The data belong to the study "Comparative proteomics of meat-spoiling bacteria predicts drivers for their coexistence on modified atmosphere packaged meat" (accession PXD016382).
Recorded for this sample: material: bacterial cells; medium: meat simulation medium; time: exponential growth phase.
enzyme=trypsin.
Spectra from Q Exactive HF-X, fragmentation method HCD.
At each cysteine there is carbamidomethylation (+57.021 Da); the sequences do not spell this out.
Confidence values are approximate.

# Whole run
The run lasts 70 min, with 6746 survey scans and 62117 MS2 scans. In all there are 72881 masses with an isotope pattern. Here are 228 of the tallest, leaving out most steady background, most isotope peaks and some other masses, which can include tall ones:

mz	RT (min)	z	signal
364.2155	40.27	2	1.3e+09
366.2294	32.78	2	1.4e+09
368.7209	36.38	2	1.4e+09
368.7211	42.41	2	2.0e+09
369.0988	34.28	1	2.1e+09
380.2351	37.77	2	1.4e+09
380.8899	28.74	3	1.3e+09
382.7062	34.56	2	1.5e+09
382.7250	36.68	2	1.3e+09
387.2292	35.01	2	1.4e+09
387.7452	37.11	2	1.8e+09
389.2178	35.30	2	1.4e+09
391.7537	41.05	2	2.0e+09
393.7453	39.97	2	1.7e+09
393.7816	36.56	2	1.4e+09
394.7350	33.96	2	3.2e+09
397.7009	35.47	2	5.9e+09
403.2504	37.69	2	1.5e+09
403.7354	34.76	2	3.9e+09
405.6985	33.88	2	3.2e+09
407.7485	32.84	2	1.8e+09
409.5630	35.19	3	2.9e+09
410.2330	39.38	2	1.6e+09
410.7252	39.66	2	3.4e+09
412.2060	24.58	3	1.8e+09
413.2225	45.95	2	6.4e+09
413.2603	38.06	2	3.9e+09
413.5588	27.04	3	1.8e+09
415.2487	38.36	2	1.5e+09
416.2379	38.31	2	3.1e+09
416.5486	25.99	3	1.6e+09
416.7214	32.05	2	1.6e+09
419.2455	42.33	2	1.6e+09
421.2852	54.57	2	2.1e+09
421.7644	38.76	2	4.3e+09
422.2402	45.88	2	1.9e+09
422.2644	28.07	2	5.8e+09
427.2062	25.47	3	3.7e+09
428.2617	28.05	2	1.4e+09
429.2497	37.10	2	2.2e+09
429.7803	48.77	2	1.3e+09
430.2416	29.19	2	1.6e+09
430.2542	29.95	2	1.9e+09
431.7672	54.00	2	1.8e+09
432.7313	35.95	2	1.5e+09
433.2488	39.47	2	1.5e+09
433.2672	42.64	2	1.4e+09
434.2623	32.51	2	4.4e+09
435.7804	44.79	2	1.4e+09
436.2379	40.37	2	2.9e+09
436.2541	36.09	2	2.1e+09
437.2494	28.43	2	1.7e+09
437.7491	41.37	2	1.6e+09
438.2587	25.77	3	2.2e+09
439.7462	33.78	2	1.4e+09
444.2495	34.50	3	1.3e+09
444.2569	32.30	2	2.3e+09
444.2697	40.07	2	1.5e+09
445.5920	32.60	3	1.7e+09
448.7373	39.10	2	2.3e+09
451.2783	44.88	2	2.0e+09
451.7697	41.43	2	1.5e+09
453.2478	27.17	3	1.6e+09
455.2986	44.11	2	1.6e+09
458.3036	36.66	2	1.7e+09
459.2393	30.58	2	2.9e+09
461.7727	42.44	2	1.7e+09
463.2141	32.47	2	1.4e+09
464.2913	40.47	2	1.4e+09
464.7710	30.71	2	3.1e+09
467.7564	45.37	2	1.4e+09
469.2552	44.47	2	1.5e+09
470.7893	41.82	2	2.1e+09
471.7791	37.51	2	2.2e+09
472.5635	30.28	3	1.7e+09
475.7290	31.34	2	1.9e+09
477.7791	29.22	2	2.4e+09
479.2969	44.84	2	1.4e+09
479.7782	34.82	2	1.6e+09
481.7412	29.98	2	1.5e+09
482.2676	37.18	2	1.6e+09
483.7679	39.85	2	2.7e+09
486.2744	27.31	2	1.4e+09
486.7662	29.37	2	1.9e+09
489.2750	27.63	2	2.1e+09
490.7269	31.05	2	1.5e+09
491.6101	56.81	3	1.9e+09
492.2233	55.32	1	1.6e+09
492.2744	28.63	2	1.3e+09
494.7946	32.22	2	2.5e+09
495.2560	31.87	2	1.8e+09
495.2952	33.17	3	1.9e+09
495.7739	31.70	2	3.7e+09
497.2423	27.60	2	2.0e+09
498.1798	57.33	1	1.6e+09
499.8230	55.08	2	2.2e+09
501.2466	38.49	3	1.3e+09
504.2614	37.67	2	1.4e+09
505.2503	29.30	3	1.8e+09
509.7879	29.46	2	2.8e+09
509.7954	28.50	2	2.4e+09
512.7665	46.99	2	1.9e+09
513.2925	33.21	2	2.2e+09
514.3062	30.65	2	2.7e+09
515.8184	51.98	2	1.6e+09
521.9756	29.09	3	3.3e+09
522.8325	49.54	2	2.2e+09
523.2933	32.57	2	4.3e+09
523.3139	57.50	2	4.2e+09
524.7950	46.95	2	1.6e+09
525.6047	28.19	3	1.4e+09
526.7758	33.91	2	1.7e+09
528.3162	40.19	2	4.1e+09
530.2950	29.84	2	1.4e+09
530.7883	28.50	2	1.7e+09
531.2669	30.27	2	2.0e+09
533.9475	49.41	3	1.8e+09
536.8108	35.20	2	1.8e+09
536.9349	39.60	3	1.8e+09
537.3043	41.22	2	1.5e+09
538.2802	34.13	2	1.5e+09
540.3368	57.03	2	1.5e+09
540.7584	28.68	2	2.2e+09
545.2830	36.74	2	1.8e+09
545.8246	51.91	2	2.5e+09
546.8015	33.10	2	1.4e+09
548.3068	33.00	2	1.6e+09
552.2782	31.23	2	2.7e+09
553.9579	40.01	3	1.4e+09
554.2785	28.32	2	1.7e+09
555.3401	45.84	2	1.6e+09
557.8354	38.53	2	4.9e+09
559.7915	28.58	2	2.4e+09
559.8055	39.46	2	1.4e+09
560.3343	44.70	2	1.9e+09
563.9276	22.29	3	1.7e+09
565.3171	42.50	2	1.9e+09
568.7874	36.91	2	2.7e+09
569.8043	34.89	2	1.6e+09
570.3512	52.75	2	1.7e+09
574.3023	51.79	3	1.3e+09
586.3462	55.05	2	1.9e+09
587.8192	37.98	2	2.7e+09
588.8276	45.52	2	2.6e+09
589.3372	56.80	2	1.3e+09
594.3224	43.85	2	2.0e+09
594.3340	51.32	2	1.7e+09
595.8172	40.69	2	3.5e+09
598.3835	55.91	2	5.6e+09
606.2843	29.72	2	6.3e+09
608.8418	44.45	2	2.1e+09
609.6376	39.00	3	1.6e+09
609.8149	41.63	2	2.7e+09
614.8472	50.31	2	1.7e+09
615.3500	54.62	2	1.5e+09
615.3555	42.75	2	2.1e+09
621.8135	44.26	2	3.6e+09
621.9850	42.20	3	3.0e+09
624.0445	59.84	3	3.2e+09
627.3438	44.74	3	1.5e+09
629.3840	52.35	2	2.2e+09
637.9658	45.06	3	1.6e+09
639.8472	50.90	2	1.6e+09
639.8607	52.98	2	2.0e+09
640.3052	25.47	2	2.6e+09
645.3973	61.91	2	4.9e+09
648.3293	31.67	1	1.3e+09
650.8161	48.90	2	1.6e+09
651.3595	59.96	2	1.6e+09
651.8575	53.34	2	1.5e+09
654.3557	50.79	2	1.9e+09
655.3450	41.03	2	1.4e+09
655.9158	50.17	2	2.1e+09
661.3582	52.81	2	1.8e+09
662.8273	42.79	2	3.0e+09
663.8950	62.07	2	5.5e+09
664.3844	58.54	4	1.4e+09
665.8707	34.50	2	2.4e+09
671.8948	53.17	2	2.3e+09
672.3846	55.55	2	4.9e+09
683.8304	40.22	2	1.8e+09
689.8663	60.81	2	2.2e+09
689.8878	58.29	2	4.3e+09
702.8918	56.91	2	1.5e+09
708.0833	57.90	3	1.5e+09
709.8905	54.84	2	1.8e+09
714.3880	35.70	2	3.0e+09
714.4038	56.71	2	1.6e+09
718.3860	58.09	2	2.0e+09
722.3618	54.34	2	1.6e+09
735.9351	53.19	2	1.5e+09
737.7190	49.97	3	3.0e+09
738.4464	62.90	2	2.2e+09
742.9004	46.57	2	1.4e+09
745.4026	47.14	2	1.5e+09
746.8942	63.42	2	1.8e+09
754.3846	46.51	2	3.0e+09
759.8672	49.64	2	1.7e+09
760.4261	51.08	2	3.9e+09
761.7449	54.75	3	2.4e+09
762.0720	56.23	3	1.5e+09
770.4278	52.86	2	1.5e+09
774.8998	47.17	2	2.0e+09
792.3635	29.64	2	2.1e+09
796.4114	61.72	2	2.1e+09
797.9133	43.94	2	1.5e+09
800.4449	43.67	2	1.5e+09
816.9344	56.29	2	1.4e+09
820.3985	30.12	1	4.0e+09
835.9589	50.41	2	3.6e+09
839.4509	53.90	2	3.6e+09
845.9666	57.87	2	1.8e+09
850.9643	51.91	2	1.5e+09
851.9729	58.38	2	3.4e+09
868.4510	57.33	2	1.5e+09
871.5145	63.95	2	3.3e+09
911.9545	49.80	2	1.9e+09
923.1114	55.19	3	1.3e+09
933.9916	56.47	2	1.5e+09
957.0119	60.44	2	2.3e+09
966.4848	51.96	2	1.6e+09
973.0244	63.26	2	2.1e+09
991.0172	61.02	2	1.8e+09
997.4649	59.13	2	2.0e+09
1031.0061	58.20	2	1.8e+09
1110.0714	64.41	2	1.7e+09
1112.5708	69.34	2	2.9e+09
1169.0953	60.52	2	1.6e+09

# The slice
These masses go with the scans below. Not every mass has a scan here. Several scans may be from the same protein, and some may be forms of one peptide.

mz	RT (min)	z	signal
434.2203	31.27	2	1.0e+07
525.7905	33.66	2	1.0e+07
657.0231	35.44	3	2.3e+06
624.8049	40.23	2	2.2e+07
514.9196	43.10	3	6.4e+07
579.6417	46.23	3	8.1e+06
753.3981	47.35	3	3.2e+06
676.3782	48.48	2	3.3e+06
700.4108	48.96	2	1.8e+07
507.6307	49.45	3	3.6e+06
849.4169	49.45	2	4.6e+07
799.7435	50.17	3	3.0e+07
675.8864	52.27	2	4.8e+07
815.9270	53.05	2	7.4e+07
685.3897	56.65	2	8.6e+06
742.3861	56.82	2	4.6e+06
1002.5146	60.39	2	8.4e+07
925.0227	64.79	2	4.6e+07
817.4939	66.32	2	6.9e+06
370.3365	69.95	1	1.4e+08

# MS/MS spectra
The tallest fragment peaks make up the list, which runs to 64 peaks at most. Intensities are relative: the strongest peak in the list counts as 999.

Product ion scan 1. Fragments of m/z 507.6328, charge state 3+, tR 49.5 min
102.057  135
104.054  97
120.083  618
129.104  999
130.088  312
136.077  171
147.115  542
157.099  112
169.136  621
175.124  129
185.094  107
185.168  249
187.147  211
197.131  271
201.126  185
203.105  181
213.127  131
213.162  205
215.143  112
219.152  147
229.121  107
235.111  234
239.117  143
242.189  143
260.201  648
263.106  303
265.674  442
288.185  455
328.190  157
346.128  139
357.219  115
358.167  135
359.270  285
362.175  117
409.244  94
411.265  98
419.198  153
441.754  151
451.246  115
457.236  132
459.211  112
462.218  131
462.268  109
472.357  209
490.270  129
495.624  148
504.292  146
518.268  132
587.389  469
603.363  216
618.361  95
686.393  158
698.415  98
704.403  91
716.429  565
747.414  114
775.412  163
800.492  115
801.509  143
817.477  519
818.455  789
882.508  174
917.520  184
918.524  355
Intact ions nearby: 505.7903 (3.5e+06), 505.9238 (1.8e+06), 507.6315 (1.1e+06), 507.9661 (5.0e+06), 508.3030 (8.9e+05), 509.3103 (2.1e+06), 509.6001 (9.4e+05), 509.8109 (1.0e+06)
Sequence: IKDFVTTEDIVLK
Est. probability: 99%
Ion assignments: y1 147.115; y2 260.201; y3 359.270; y4 472.357; y5 587.389; y6 716.429; y7 817.477; y7^2 409.244; y8 918.524; b2 242.189; b3 357.219; b4 504.292; b5 603.363; b6 704.403; y1-18 129.104; y1-17 130.088; y6-18 698.415; b6-18 686.393; internal DIV 328.190; internal TED 346.128; internal EDI 358.167; internal DFV 362.175; internal EDIV 457.236; internal TEDI 459.211; internal KDFV 490.270; immonium E 102.057; immonium F 120.083

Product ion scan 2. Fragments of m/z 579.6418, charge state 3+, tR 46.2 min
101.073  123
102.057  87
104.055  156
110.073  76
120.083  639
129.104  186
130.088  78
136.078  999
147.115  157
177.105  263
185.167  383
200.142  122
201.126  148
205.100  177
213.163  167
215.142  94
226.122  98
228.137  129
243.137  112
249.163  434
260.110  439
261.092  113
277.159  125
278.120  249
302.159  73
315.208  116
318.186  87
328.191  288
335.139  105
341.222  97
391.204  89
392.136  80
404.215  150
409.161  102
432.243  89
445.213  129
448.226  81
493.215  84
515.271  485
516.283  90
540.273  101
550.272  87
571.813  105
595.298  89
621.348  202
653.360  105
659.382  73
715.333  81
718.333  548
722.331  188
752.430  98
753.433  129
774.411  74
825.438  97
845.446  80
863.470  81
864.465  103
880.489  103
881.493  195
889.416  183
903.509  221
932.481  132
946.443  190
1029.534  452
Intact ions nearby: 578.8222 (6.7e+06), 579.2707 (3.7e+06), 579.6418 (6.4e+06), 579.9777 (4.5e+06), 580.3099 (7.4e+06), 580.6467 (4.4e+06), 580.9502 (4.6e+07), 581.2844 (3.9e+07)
Sequence: FGYNLLPSADSEKPAK
Est. probability: 99%
Ion assignments: y1 147.115; y3 315.208; y6 659.382; y7 774.411; y8 845.446; y9 932.481; y10 1029.534; y10^2 515.271; y11^2 571.813; b2 205.100; b5 595.298; y1-18 129.104; y1-17 130.088; y2-18 200.142; y2-17 201.126; a2 177.105; internal GYN 335.139; internal NLL 341.222; internal YNL 391.204; internal GYNL 448.226; immonium E 102.057; immonium F 120.083; immonium Y 136.078
Looks chimeric with: YLQVLTYEK, charge 2, m/z 578.82; its peaks: b2 277.159; y4 540.273; y5 653.360; y6 752.430; y7 880.489; b7 881.493

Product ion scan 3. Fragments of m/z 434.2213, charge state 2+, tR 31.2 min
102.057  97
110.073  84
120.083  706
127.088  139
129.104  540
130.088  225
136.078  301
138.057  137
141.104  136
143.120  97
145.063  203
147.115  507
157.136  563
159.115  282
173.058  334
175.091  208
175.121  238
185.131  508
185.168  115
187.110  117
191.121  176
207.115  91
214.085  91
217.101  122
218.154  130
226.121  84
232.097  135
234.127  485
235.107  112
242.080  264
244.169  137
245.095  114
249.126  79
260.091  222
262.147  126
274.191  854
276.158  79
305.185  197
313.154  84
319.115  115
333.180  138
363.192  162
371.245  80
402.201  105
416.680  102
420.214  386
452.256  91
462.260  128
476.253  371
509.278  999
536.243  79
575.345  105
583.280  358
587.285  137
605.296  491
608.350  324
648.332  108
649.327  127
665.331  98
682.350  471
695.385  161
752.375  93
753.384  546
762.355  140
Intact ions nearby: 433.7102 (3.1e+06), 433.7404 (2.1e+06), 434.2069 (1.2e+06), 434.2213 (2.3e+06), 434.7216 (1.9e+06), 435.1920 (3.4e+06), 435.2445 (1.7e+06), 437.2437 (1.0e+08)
Sequence: DGSVGFSAK
Est. probability: 99%
Ion assignments: y1 147.115; y2 218.154; y3 305.185; y4 452.256; y5 509.278; y6 608.350; y7 695.385; b2 173.058; b3 260.091; y1-18 129.104; y1-17 130.088; b3-18 242.080; a2 145.063; a3 232.097; immonium F 120.083

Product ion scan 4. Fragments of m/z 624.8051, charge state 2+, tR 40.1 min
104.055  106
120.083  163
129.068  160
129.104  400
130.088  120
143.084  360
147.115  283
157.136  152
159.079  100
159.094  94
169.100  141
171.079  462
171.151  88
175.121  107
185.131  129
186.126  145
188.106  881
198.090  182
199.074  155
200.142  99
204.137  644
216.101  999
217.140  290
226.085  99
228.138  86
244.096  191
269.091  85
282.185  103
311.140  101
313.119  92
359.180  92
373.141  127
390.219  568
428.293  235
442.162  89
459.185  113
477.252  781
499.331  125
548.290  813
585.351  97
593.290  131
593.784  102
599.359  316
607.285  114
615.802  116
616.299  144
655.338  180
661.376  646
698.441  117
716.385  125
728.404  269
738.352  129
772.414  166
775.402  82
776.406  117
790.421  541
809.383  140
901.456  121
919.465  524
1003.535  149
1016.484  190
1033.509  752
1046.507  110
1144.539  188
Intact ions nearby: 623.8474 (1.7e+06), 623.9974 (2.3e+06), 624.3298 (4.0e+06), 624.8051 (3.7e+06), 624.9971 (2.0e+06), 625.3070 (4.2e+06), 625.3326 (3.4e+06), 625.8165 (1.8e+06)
Sequence: NTNEELASWGK
Est. probability: 99%
Ion assignments: y1 147.115; y2 204.137; y3 390.219; y4 477.252; y5 548.290; y6 661.376; y7 790.421; y8 919.465; y9 1033.509; b2 216.101; b4 459.185; y1-18 129.104; y1-17 130.088; y2-18 186.126; y7-18 772.414; y8-18 901.456; y9-17 1016.484; b2-18 198.090; b2-17 199.074; b3-17 313.119; b4-17 442.162; a2 188.106; prec-18^2 615.802; internal LA-28 157.136; internal AS 159.079; internal LA 185.131; internal NE-18 226.085; internal NE 244.096; internal NEE 373.141; immonium W 159.094; prec-18^2 iso1 616.299

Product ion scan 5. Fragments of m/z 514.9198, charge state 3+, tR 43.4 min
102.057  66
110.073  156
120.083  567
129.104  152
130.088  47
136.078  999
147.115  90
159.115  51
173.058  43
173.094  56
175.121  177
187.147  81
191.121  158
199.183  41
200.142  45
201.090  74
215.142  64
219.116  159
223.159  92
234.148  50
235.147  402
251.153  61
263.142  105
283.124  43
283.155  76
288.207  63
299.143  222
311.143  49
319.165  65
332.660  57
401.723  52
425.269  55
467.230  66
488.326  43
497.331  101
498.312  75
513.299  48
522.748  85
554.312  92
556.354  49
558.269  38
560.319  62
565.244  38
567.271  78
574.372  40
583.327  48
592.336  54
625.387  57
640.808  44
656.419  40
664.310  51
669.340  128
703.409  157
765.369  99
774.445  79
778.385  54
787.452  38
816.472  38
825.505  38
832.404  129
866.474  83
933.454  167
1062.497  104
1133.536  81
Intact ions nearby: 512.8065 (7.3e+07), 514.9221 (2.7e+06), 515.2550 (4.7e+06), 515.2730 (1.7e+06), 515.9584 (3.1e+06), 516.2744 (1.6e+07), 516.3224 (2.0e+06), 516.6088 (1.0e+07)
Sequence: VYFAETYDEHLR
Est. probability: 99%
Ion assignments: y1 175.121; y2 288.207; y3 425.269; y4 554.312; y5 669.340; y6 832.404; y7 933.454; y7^2 467.230; y8 1062.497; y9 1133.536; y9^2 567.271; y10^2 640.808; b2 263.142; y8-18^2 522.748; y9-18^2 558.269; a2 235.147; internal AE-28 173.094; internal FA-28 191.121; internal AE 201.090; internal FA 219.116; internal HL-28 223.159; internal HL 251.153; internal YF 311.143; immonium E 102.057; immonium H 110.073; immonium F 120.083; immonium Y 136.078

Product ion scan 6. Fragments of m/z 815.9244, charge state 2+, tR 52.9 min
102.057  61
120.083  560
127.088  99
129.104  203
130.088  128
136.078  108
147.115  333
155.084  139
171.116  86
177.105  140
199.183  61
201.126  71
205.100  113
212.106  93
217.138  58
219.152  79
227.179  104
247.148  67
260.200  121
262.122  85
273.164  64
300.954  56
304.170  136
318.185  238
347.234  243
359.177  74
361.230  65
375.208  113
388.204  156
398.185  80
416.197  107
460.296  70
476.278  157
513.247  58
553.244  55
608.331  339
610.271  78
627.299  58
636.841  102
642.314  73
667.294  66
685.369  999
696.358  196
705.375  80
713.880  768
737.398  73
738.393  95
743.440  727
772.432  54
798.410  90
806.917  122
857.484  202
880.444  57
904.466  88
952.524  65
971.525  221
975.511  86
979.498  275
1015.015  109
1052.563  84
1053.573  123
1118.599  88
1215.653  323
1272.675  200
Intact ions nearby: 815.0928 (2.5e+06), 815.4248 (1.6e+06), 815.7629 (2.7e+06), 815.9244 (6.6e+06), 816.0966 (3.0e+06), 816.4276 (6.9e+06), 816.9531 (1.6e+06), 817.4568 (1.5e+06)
Sequence: GFGPGPFNNPGLESIK
Est. probability: 99%
Ion assignments: y1 147.115; y2 260.200; y3 347.234; y4 476.278; y7 743.440; y8 857.484; y9 971.525; y10 1118.599; y11 1215.653; y11^2 608.331; y12 1272.675; y12^2 636.841; y13^2 685.369; y14^2 713.880; b2 205.100; b3 262.122; b4 359.177; b5 416.197; y1-18 129.104; y1-17 130.088; b5-18 398.185; b7-18 642.314; a2 177.105; a5 388.204; prec-18^2 806.917; internal GP-28 127.088; internal GP 155.084; internal GL 171.116; internal SI 201.126; internal NP 212.106; internal PGPFNN 627.299; immonium E 102.057; immonium F 120.083

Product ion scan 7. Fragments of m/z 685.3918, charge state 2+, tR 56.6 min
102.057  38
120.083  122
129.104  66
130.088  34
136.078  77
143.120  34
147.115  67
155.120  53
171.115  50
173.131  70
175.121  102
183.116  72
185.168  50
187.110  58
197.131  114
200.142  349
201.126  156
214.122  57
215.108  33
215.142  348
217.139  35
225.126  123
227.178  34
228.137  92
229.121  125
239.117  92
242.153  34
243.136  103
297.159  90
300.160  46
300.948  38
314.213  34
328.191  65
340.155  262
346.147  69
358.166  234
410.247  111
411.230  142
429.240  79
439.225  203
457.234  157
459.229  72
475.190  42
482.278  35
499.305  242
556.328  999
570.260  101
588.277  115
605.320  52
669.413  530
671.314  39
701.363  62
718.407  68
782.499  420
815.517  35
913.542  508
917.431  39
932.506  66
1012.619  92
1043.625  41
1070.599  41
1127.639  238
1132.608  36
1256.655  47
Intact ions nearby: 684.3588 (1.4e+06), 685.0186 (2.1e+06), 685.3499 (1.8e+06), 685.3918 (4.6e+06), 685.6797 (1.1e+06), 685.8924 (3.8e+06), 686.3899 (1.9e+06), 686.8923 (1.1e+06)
Sequence: EIDVMLLGPQVR
Est. probability: 99%
Ion assignments: y1 175.121; y4 499.305; y5 556.328; y6 669.413; y7 782.499; y8 913.542; y9 1012.619; y10 1127.639; b2 243.136; b3 358.166; b4 457.234; b5 588.277; b6 701.363; y4-17 482.278; b2-18 225.126; b3-18 340.155; b4-18 439.225; a1 102.057; a2 215.142; a4 429.240; internal LG-28 143.120; internal LG 171.115; internal QV-28 200.142; internal ID-28 201.126; internal LL 227.178; internal QV 228.137; internal ID 229.121; internal IDV 328.191; internal DVM 346.147; internal IDVM 459.229

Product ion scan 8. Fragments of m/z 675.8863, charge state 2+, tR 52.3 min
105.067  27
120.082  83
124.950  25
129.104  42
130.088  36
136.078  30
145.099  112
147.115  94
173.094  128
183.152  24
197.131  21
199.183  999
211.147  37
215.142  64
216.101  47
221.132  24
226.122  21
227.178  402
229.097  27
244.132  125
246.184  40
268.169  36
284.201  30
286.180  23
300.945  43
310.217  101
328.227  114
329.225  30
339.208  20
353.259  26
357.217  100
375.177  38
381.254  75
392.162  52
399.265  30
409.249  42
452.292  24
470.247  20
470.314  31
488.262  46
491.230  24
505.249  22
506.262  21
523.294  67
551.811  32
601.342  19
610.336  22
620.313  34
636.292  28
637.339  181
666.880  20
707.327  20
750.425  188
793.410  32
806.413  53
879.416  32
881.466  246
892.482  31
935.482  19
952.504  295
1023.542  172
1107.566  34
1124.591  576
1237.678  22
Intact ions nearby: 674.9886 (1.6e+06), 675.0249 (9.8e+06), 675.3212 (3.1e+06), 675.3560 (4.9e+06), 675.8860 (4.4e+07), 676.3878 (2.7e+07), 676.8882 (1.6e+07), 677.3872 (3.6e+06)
Sequence: IITAAMINNYVK
Est. probability: 99%
Ion assignments: y1 147.115; y2 246.184; y3 409.249; y4 523.294; y5 637.339; y6 750.425; y7 881.466; y8 952.504; y9 1023.542; y10 1124.591; y11 1237.678; b2 227.178; b3 328.227; b4 399.265; b6 601.342; y1-18 129.104; y1-17 130.088; y4-17 506.262; y5-17 620.313; y8-17 935.482; y10-17 1107.566; y11-18^2 610.336; b3-18 310.217; b4-18 381.254; b5-18 452.292; a2 199.183; prec-18^2 666.880; internal TA-28 145.099; internal TA 173.094; internal IT-18 197.131; internal IT 215.142; internal TAA-18 226.122; internal NN 229.097; internal TAA 244.132; internal ITA-18 268.169; internal ITA 286.180; internal ITAA 357.217; internal TAAM 375.177; internal NNY 392.162; internal NNYV 491.230; internal INNY 505.249; immonium Y 136.078

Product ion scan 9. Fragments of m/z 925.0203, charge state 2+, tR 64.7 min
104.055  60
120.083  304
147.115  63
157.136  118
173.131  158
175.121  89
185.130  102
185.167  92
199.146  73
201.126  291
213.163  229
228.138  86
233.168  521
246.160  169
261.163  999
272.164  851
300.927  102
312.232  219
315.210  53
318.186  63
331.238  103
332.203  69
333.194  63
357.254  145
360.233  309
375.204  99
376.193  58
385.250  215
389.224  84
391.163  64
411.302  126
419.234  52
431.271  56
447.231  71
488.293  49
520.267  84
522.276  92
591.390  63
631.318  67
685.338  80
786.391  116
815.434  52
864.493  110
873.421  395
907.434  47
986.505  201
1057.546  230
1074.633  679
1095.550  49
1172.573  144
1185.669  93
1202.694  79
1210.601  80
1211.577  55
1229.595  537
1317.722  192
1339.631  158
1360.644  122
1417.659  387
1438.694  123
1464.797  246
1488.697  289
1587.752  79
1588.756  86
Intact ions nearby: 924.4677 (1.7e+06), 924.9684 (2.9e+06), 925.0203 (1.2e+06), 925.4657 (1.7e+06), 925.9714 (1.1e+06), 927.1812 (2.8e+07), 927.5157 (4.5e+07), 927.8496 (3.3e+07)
Sequence: SIAIFDQPISADFIALK
Est. probability: 99%
Ion assignments: y1 147.115; y3 331.238; y5 591.390; y8 864.493; y10 1074.633; y11 1202.694; y12 1317.722; y13 1464.797; b2 201.126; b3 272.164; b4 385.250; y11-17 1185.669; a2 173.131; a4 357.254; internal AIF 332.203; internal IFD 376.193; internal FDQ 391.163; internal AIFD 447.231; internal PISADF 631.318; immonium F 120.083
Looks chimeric with: FLVAGMGDALSTYFEAR, charge 2, m/z 924.46; its peaks: y1 175.121; y2 246.160; b2 261.163; b3 360.233; y3 375.204; b4 431.271; b5 488.293; y4 522.276; y5 685.338; y6 786.391; y7 873.421; y8 986.505; y9 1057.546; y10 1172.573; y11 1229.595; y12 1360.644; y13 1417.659; y14 1488.697

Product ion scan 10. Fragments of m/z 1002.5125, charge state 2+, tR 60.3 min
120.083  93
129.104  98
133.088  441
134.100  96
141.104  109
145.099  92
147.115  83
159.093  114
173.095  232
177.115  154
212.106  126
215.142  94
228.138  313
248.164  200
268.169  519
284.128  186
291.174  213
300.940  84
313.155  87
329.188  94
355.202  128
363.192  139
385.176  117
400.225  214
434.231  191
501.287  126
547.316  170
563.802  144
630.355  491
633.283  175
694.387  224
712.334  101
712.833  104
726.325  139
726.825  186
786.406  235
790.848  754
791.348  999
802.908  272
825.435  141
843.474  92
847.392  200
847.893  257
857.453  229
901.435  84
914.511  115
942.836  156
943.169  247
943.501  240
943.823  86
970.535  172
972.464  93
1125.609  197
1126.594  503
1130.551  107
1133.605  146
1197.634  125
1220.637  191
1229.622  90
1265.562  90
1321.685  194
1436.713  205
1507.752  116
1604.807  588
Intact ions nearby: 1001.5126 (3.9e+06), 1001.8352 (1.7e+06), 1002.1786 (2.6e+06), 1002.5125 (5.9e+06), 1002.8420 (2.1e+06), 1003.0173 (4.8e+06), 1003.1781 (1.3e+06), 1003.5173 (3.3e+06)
Sequence: ATLNPADTSYLYFLADTK
Est. probability: 99%
Ion assignments: y1 147.115; y2 248.164; y3 363.192; y4 434.231; y5 547.316; y6 694.387; y7 857.453; y8 970.535; y9 1133.605; y10 1220.637; y11 1321.685; y12 1436.713; y13 1507.752; y14 1604.807; y14^2 802.908; b2 173.095; b4 400.225; y1-18 129.104; b3-18 268.169; b11-17 1130.551; a2 145.099; internal PAD 284.128; internal TLN 329.188; internal PADT 385.176; immonium F 120.083

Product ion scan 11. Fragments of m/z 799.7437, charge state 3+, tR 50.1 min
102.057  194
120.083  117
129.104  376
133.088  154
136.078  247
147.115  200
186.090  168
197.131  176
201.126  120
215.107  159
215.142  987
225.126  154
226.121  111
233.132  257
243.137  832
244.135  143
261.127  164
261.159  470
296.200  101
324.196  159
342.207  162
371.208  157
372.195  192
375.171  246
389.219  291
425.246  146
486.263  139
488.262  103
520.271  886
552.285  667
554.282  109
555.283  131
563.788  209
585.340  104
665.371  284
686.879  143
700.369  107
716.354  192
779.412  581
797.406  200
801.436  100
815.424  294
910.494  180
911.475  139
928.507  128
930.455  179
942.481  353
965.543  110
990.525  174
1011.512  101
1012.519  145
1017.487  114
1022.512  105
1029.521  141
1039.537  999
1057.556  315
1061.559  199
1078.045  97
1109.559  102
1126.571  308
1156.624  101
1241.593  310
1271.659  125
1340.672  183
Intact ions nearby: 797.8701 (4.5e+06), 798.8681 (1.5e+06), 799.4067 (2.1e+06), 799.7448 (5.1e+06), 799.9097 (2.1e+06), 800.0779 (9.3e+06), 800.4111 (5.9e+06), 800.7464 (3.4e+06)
Sequence: ELVTEKDLEVDSPYNLYQNK
Est. probability: 99%
Ion assignments: y1 147.115; y2 261.159; y3 389.219; y4 552.285; y5 665.371; y6 779.412; y7 942.481; y8 1039.537; y8^2 520.271; y9 1126.571; y9^2 563.788; y10 1241.593; y11 1340.672; y18^2 1078.045; b2 243.137; b3 342.207; b7 815.424; b8 928.507; b9 1057.556; b10 1156.624; b11 1271.659; y1-18 129.104; y2-17 244.135; y3-18 371.208; y3-17 372.195; y8-17 1022.512; b2-18 225.126; b3-18 324.196; b4-18 425.246; b8-18 910.494; a1 102.057; a2 215.142; internal VT 201.126; internal VD 215.107; internal PY-28 233.132; internal PY 261.127; internal PYN 375.171; internal EKDL 486.263; immonium Y 136.078

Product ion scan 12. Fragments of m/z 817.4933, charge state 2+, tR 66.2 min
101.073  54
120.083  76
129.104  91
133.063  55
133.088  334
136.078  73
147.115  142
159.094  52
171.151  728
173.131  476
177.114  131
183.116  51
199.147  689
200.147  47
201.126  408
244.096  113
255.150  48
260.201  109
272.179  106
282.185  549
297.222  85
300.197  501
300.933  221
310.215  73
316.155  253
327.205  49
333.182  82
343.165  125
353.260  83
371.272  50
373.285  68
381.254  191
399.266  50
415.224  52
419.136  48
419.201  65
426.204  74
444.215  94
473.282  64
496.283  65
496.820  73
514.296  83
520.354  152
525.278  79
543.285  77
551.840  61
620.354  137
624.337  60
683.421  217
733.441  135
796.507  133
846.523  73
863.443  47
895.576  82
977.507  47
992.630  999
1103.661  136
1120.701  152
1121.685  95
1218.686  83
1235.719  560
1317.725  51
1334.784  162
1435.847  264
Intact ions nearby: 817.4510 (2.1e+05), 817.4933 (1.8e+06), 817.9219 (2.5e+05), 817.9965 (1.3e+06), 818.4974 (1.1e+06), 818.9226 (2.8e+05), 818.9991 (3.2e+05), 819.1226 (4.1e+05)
Sequence: VVTVDQPVIYFLLK
Est. probability: 99%
Ion assignments: y1 147.115; y2 260.201; y3 373.285; y4 520.354; y5 683.421; y6 796.507; y7 895.576; y8 992.630; y8^2 496.820; y9 1120.701; y10 1235.719; y11 1334.784; y12 1435.847; b2 199.147; b3 300.197; b4 399.266; b5 514.296; y1-18 129.104; y9-17 1103.661; y10-17 1218.686; b3-18 282.185; b4-18 381.254; b5-18 496.283; a2 171.151; a4 371.272; internal VT-28 173.131; internal VT-18 183.116; internal VT 201.126; internal DQ 244.096; internal PVI 310.215; internal TVD 316.155; internal VDQ 343.165; internal VTVD 415.224; internal TVDQ 444.215; internal PVIY 473.282; internal PVIYF 620.354; internal PVIYFL 733.441; immonium Q 101.073; immonium F 120.083; immonium Y 136.078

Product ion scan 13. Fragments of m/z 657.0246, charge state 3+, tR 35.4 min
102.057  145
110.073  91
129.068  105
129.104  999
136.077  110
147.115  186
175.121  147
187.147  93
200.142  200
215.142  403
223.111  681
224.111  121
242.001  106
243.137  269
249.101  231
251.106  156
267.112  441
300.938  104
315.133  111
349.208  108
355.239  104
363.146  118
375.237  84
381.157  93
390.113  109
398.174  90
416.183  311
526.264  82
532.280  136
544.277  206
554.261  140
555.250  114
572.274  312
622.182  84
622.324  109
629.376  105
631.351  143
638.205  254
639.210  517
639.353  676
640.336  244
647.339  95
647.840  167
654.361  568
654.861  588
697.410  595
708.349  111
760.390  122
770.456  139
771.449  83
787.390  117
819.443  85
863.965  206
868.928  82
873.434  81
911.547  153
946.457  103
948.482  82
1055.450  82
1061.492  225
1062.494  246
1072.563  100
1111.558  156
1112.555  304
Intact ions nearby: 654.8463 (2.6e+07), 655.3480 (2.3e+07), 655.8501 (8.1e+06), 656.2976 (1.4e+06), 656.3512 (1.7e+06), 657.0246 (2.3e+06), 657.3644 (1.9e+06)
Sequence: LENTETEQLTIPTSHKK
Est. probability: 60%
Runners-up: other, 40%
Ion assignments: y1 147.115; y6 697.410; y6^2 349.208; y8 911.547; y15^2 863.965; b2 243.137; y1-18 129.104; a2 215.142; immonium E 102.057; immonium H 110.073

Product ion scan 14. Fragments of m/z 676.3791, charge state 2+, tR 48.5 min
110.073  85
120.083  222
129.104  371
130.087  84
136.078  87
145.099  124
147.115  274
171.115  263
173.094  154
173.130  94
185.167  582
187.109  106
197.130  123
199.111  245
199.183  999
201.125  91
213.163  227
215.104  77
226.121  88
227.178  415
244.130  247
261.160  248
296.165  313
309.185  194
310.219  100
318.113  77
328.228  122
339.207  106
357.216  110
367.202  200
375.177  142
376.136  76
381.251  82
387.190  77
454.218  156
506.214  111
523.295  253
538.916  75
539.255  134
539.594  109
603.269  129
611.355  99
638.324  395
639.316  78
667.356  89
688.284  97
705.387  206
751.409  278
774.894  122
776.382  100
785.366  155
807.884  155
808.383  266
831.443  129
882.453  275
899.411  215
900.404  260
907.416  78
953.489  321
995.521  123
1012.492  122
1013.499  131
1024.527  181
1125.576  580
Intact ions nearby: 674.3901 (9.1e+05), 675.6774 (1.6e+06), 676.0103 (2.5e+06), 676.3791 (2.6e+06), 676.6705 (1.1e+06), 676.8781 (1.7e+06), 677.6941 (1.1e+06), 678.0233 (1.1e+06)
Compared with scan 8, this peptide measures about 0.99 Da heavier. Shared peaks include that scan's b2, b3, y1 and y4. Shifted by that mass: that scan's y5 to 638.324, y6 to 751.409, y7 to 882.453, y8 to 953.489, y9 to 1024.527.
Sequence: IITAAMIN(deam)NYVK
Est. probability: 95%
Ion assignments: y1 147.115; y4 523.295; y5 638.324; y6 751.409; y7 882.453; y8 953.489; y9 1024.527; y10 1125.576; b2 227.178; b3 328.228; y1-18 129.104; y1-17 130.087; b3-18 310.219; b4-18 381.251; a2 199.183; internal TAA-18 226.121; internal TAA 244.130; internal ITAA 357.216; internal TAAM 375.177; immonium Y 136.078

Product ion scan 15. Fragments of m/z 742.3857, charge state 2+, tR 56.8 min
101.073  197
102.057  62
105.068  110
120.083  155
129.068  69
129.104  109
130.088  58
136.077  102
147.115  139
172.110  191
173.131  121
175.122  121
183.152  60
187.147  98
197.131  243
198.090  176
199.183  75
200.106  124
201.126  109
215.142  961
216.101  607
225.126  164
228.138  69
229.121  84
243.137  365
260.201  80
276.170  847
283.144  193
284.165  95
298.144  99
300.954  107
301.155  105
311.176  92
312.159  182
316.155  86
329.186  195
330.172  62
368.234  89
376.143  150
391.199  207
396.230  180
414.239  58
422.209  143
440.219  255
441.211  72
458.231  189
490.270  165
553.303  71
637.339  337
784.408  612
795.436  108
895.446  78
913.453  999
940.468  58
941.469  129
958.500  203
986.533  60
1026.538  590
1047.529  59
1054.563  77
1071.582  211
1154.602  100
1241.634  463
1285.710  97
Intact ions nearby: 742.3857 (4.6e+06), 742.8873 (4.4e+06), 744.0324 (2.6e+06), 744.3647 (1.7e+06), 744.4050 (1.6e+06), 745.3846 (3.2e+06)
Sequence: EISQIEFFVDTR
Est. probability: 99%
Ion assignments: y1 175.122; y2 276.170; y3 391.199; y4 490.270; y5 637.339; y6 784.408; y7 913.453; y8 1026.538; y9 1154.602; y10 1241.634; b2 243.137; b3 330.172; b4 458.231; y7-18 895.446; b2-18 225.126; b3-18 312.159; b4-18 440.219; b5-18 553.303; a1 102.057; a2 215.142; internal IS-28 173.131; internal SQ-18 198.090; internal IS 201.126; internal SQ 216.101; internal VDT-18 298.144; internal ISQ-18 311.176; internal VDT 316.155; internal ISQ 329.186; immonium Q 101.073; immonium F 120.083

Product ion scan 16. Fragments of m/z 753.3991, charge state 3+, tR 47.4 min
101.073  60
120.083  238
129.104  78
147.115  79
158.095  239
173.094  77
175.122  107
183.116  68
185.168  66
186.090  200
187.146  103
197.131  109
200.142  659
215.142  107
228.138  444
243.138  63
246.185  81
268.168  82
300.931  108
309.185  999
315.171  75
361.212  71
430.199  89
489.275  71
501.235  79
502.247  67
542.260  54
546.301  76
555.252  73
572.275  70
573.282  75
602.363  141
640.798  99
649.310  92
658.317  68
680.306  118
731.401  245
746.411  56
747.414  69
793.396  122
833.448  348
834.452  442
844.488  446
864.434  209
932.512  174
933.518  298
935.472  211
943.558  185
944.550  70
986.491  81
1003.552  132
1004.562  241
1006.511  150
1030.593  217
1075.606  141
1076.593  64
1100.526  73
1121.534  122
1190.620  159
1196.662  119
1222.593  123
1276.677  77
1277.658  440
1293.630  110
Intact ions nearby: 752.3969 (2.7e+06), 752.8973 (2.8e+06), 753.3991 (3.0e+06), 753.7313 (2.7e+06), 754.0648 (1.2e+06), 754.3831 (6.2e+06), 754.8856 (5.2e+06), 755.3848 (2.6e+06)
Sequence: NATTIHFSNNQSVIEIQDVK
Est. probability: 99%
Ion assignments: y1 147.115; y2 246.185; y3 361.212; y4 489.275; y5 602.363; y6 731.401; y7 844.488; y8 943.558; y9 1030.593; b2 186.090; b9 986.491; b10 1100.526; b12^2 658.317; y1-18 129.104; b10-17^2 542.260; b12-18^2 649.310; a2 158.095; immonium Q 101.073; immonium F 120.083
Looks chimeric with: NLSDAAVSTVEIER, charge 2, m/z 752.40; its peaks: y1 175.122; b2 228.138; b3 315.171; b4 430.199; b5 501.235; b6 572.275; y6 746.411; y7 833.448; y8 932.512; y9 1003.552

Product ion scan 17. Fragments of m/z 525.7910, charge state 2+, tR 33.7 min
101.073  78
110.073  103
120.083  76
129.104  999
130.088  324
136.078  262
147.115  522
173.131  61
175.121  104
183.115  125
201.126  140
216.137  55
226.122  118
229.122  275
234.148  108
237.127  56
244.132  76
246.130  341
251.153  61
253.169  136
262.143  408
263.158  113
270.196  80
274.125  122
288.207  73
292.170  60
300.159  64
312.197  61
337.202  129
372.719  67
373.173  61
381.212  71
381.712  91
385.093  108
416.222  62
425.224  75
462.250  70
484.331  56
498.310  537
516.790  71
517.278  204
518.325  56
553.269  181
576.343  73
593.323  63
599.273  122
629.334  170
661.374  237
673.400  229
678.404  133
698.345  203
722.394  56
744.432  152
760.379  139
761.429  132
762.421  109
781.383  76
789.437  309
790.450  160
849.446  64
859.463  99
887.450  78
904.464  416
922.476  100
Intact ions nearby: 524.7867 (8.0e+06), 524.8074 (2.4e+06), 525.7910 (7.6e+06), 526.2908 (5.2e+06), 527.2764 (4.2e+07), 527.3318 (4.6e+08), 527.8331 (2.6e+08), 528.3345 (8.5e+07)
Sequence: LRLDYQDK
Est. probability: 99%
Ion assignments: y1 147.115; y2 262.143; y4 553.269; y6 781.383; b2 270.196; b4 498.310; b5 661.374; b6 789.437; b7 904.464; y1-18 129.104; y1-17 130.088; y2-18 244.132; y3-17 373.173; b2-17 253.169; prec-18^2 516.790; prec-17^2 517.278; immonium Q 101.073; immonium Y 136.078

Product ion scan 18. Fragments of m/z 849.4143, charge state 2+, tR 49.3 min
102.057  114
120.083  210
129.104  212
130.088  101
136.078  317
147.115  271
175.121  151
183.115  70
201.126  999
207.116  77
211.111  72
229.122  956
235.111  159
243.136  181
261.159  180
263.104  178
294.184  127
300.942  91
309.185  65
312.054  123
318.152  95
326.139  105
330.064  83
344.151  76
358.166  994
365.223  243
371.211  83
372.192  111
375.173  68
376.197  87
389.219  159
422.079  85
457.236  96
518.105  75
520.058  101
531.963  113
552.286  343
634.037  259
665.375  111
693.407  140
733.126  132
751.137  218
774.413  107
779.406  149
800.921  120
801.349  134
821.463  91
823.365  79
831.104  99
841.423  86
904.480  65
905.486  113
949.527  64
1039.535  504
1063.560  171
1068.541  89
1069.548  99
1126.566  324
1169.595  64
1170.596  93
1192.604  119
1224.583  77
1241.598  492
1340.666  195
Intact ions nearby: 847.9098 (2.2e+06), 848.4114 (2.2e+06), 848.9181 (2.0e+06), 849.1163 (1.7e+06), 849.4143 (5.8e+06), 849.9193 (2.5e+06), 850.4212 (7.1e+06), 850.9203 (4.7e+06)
Relative to scan 11, the neutral mass is about 699.40 Da lighter. The peaks in common include scan 11's y2, y3, y4, y5, y8, y9, y10 and y11. Shifted by that mass: scan 11's b9 to 358.166 (b3 here), b10 to 457.236 (b4 here).
Sequence: DLEVDSPYNLYQNK
Est. probability: 99%
Ion assignments: y1 147.115; y2 261.159; y3 389.219; y4 552.286; y5 665.375; y8 1039.535; y9 1126.566; y10 1241.598; y11 1340.666; b2 229.122; b3 358.166; b4 457.236; y1-18 129.104; y1-17 130.088; y3-18 371.211; y3-17 372.192; b2-18 211.111; a2 201.126; internal LE 243.136; internal EVD-18 326.139; internal EVD 344.151; internal PYN 375.173; immonium E 102.057; immonium Y 136.078

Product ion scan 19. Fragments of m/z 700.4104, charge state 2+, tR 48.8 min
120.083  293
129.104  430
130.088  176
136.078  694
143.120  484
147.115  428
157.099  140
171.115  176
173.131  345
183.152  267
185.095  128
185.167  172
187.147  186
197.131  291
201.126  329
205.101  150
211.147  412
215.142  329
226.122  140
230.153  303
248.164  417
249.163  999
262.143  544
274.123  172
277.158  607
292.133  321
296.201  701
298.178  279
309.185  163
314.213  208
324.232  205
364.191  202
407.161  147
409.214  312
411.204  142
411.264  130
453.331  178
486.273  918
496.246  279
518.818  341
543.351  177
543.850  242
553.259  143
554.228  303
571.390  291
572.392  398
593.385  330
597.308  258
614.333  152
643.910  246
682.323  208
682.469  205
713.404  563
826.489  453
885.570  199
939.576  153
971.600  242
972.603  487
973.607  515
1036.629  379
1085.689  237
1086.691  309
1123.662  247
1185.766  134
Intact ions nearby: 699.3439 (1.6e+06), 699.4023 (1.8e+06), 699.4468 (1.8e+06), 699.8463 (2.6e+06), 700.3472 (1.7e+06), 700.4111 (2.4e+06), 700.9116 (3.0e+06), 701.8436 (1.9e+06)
Sequence: YLSPLIVQPNQK
Est. probability: 99%
Ion assignments: y1 147.115; y4 486.273; y5 614.333; y6 713.404; y7 826.489; y8 939.576; y9 1036.629; y9^2 518.818; y10 1123.662; b2 277.158; b3 364.191; y1-18 129.104; y1-17 130.088; y5-17 597.308; a2 249.163; internal LSP 298.178; internal PLI 324.232; internal LSPL 411.264; immonium Y 136.078

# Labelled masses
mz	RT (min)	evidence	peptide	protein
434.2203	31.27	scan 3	DGSVGFSAK	Uncharacterized protein (A0A7Z8CXN1)
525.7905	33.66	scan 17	LRLDYQDK	Uncharacterized protein (A0A7Z8CXN1)
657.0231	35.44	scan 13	LENTETEQLTIPTSHKK (uncertain)	Uncharacterized protein (A0A7Z8CXN1), if the peptide is right
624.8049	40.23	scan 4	NTNEELASWGK	DUF1836 domain-containing protein (A0A2R7ZZ45)
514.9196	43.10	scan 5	VYFAETYDEHLR	mltG
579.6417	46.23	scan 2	FGYNLLPSADSEKPAK	Uncharacterized protein (A0A7Z8CXN1)
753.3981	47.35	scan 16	NATTIHFSNNQSVIEIQDVK	Uncharacterized protein (A0A7Z8CXN1)
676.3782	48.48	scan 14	IITAAMIN(deam)NYVK	DUF1836 domain-containing protein (A0A2R7ZZ45)
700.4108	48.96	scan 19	YLSPLIVQPNQK	DUF1836 domain-containing protein (A0A2R7ZZ45)
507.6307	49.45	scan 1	IKDFVTTEDIVLK	Uncharacterized protein (A0A7Z8CXN1)
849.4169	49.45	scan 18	DLEVDSPYNLYQNK	mltG
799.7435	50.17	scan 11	ELVTEKDLEVDSPYNLYQNK	mltG
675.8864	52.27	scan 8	IITAAMINNYVK	DUF1836 domain-containing protein (A0A2R7ZZ45)
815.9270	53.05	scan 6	GFGPGPFNNPGLESIK	mltG
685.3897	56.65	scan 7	EIDVMLLGPQVR	PTS sugar transporter subunit IIB (A0A5F0N5G3)
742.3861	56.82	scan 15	EISQIEFFVDTR	Uncharacterized protein (A0A7Z8CXN1)
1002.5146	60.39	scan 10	ATLNPADTSYLYFLADTK	mltG
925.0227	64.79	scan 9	SIAIFDQPISADFIALK	DUF1836 domain-containing protein (A0A2R7ZZ45)
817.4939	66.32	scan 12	VVTVDQPVIYFLLK	Uncharacterized protein (A0A7Z8CXN1)
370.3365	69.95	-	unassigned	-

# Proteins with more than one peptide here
- Scans 1, 2, 3, 12, 15, 16 and 17: 7 peptides of Uncharacterized protein (CKN69_09365, A0A7Z8CXN1). These scans cover residues 12-31, 34-47, 132-147, 160-171, 202-210 and 215-235 of its 271 residues. Scan 13 may belong here too.
- Scans 4, 8, 9, 14 and 19: 4 peptides of DUF1836 domain-containing protein (CKN69_08585, A0A2R7ZZ45). These scans cover residues 3-13, 43-66 and 141-157 of its 189 residues.
- Scans 5, 6, 10, 11 and 18: 5 peptides of Endolytic murein transglycosylase (mltG, A0A7Z8CXL3). These scans cover residues 308-361 and 365-376 of its 383 residues.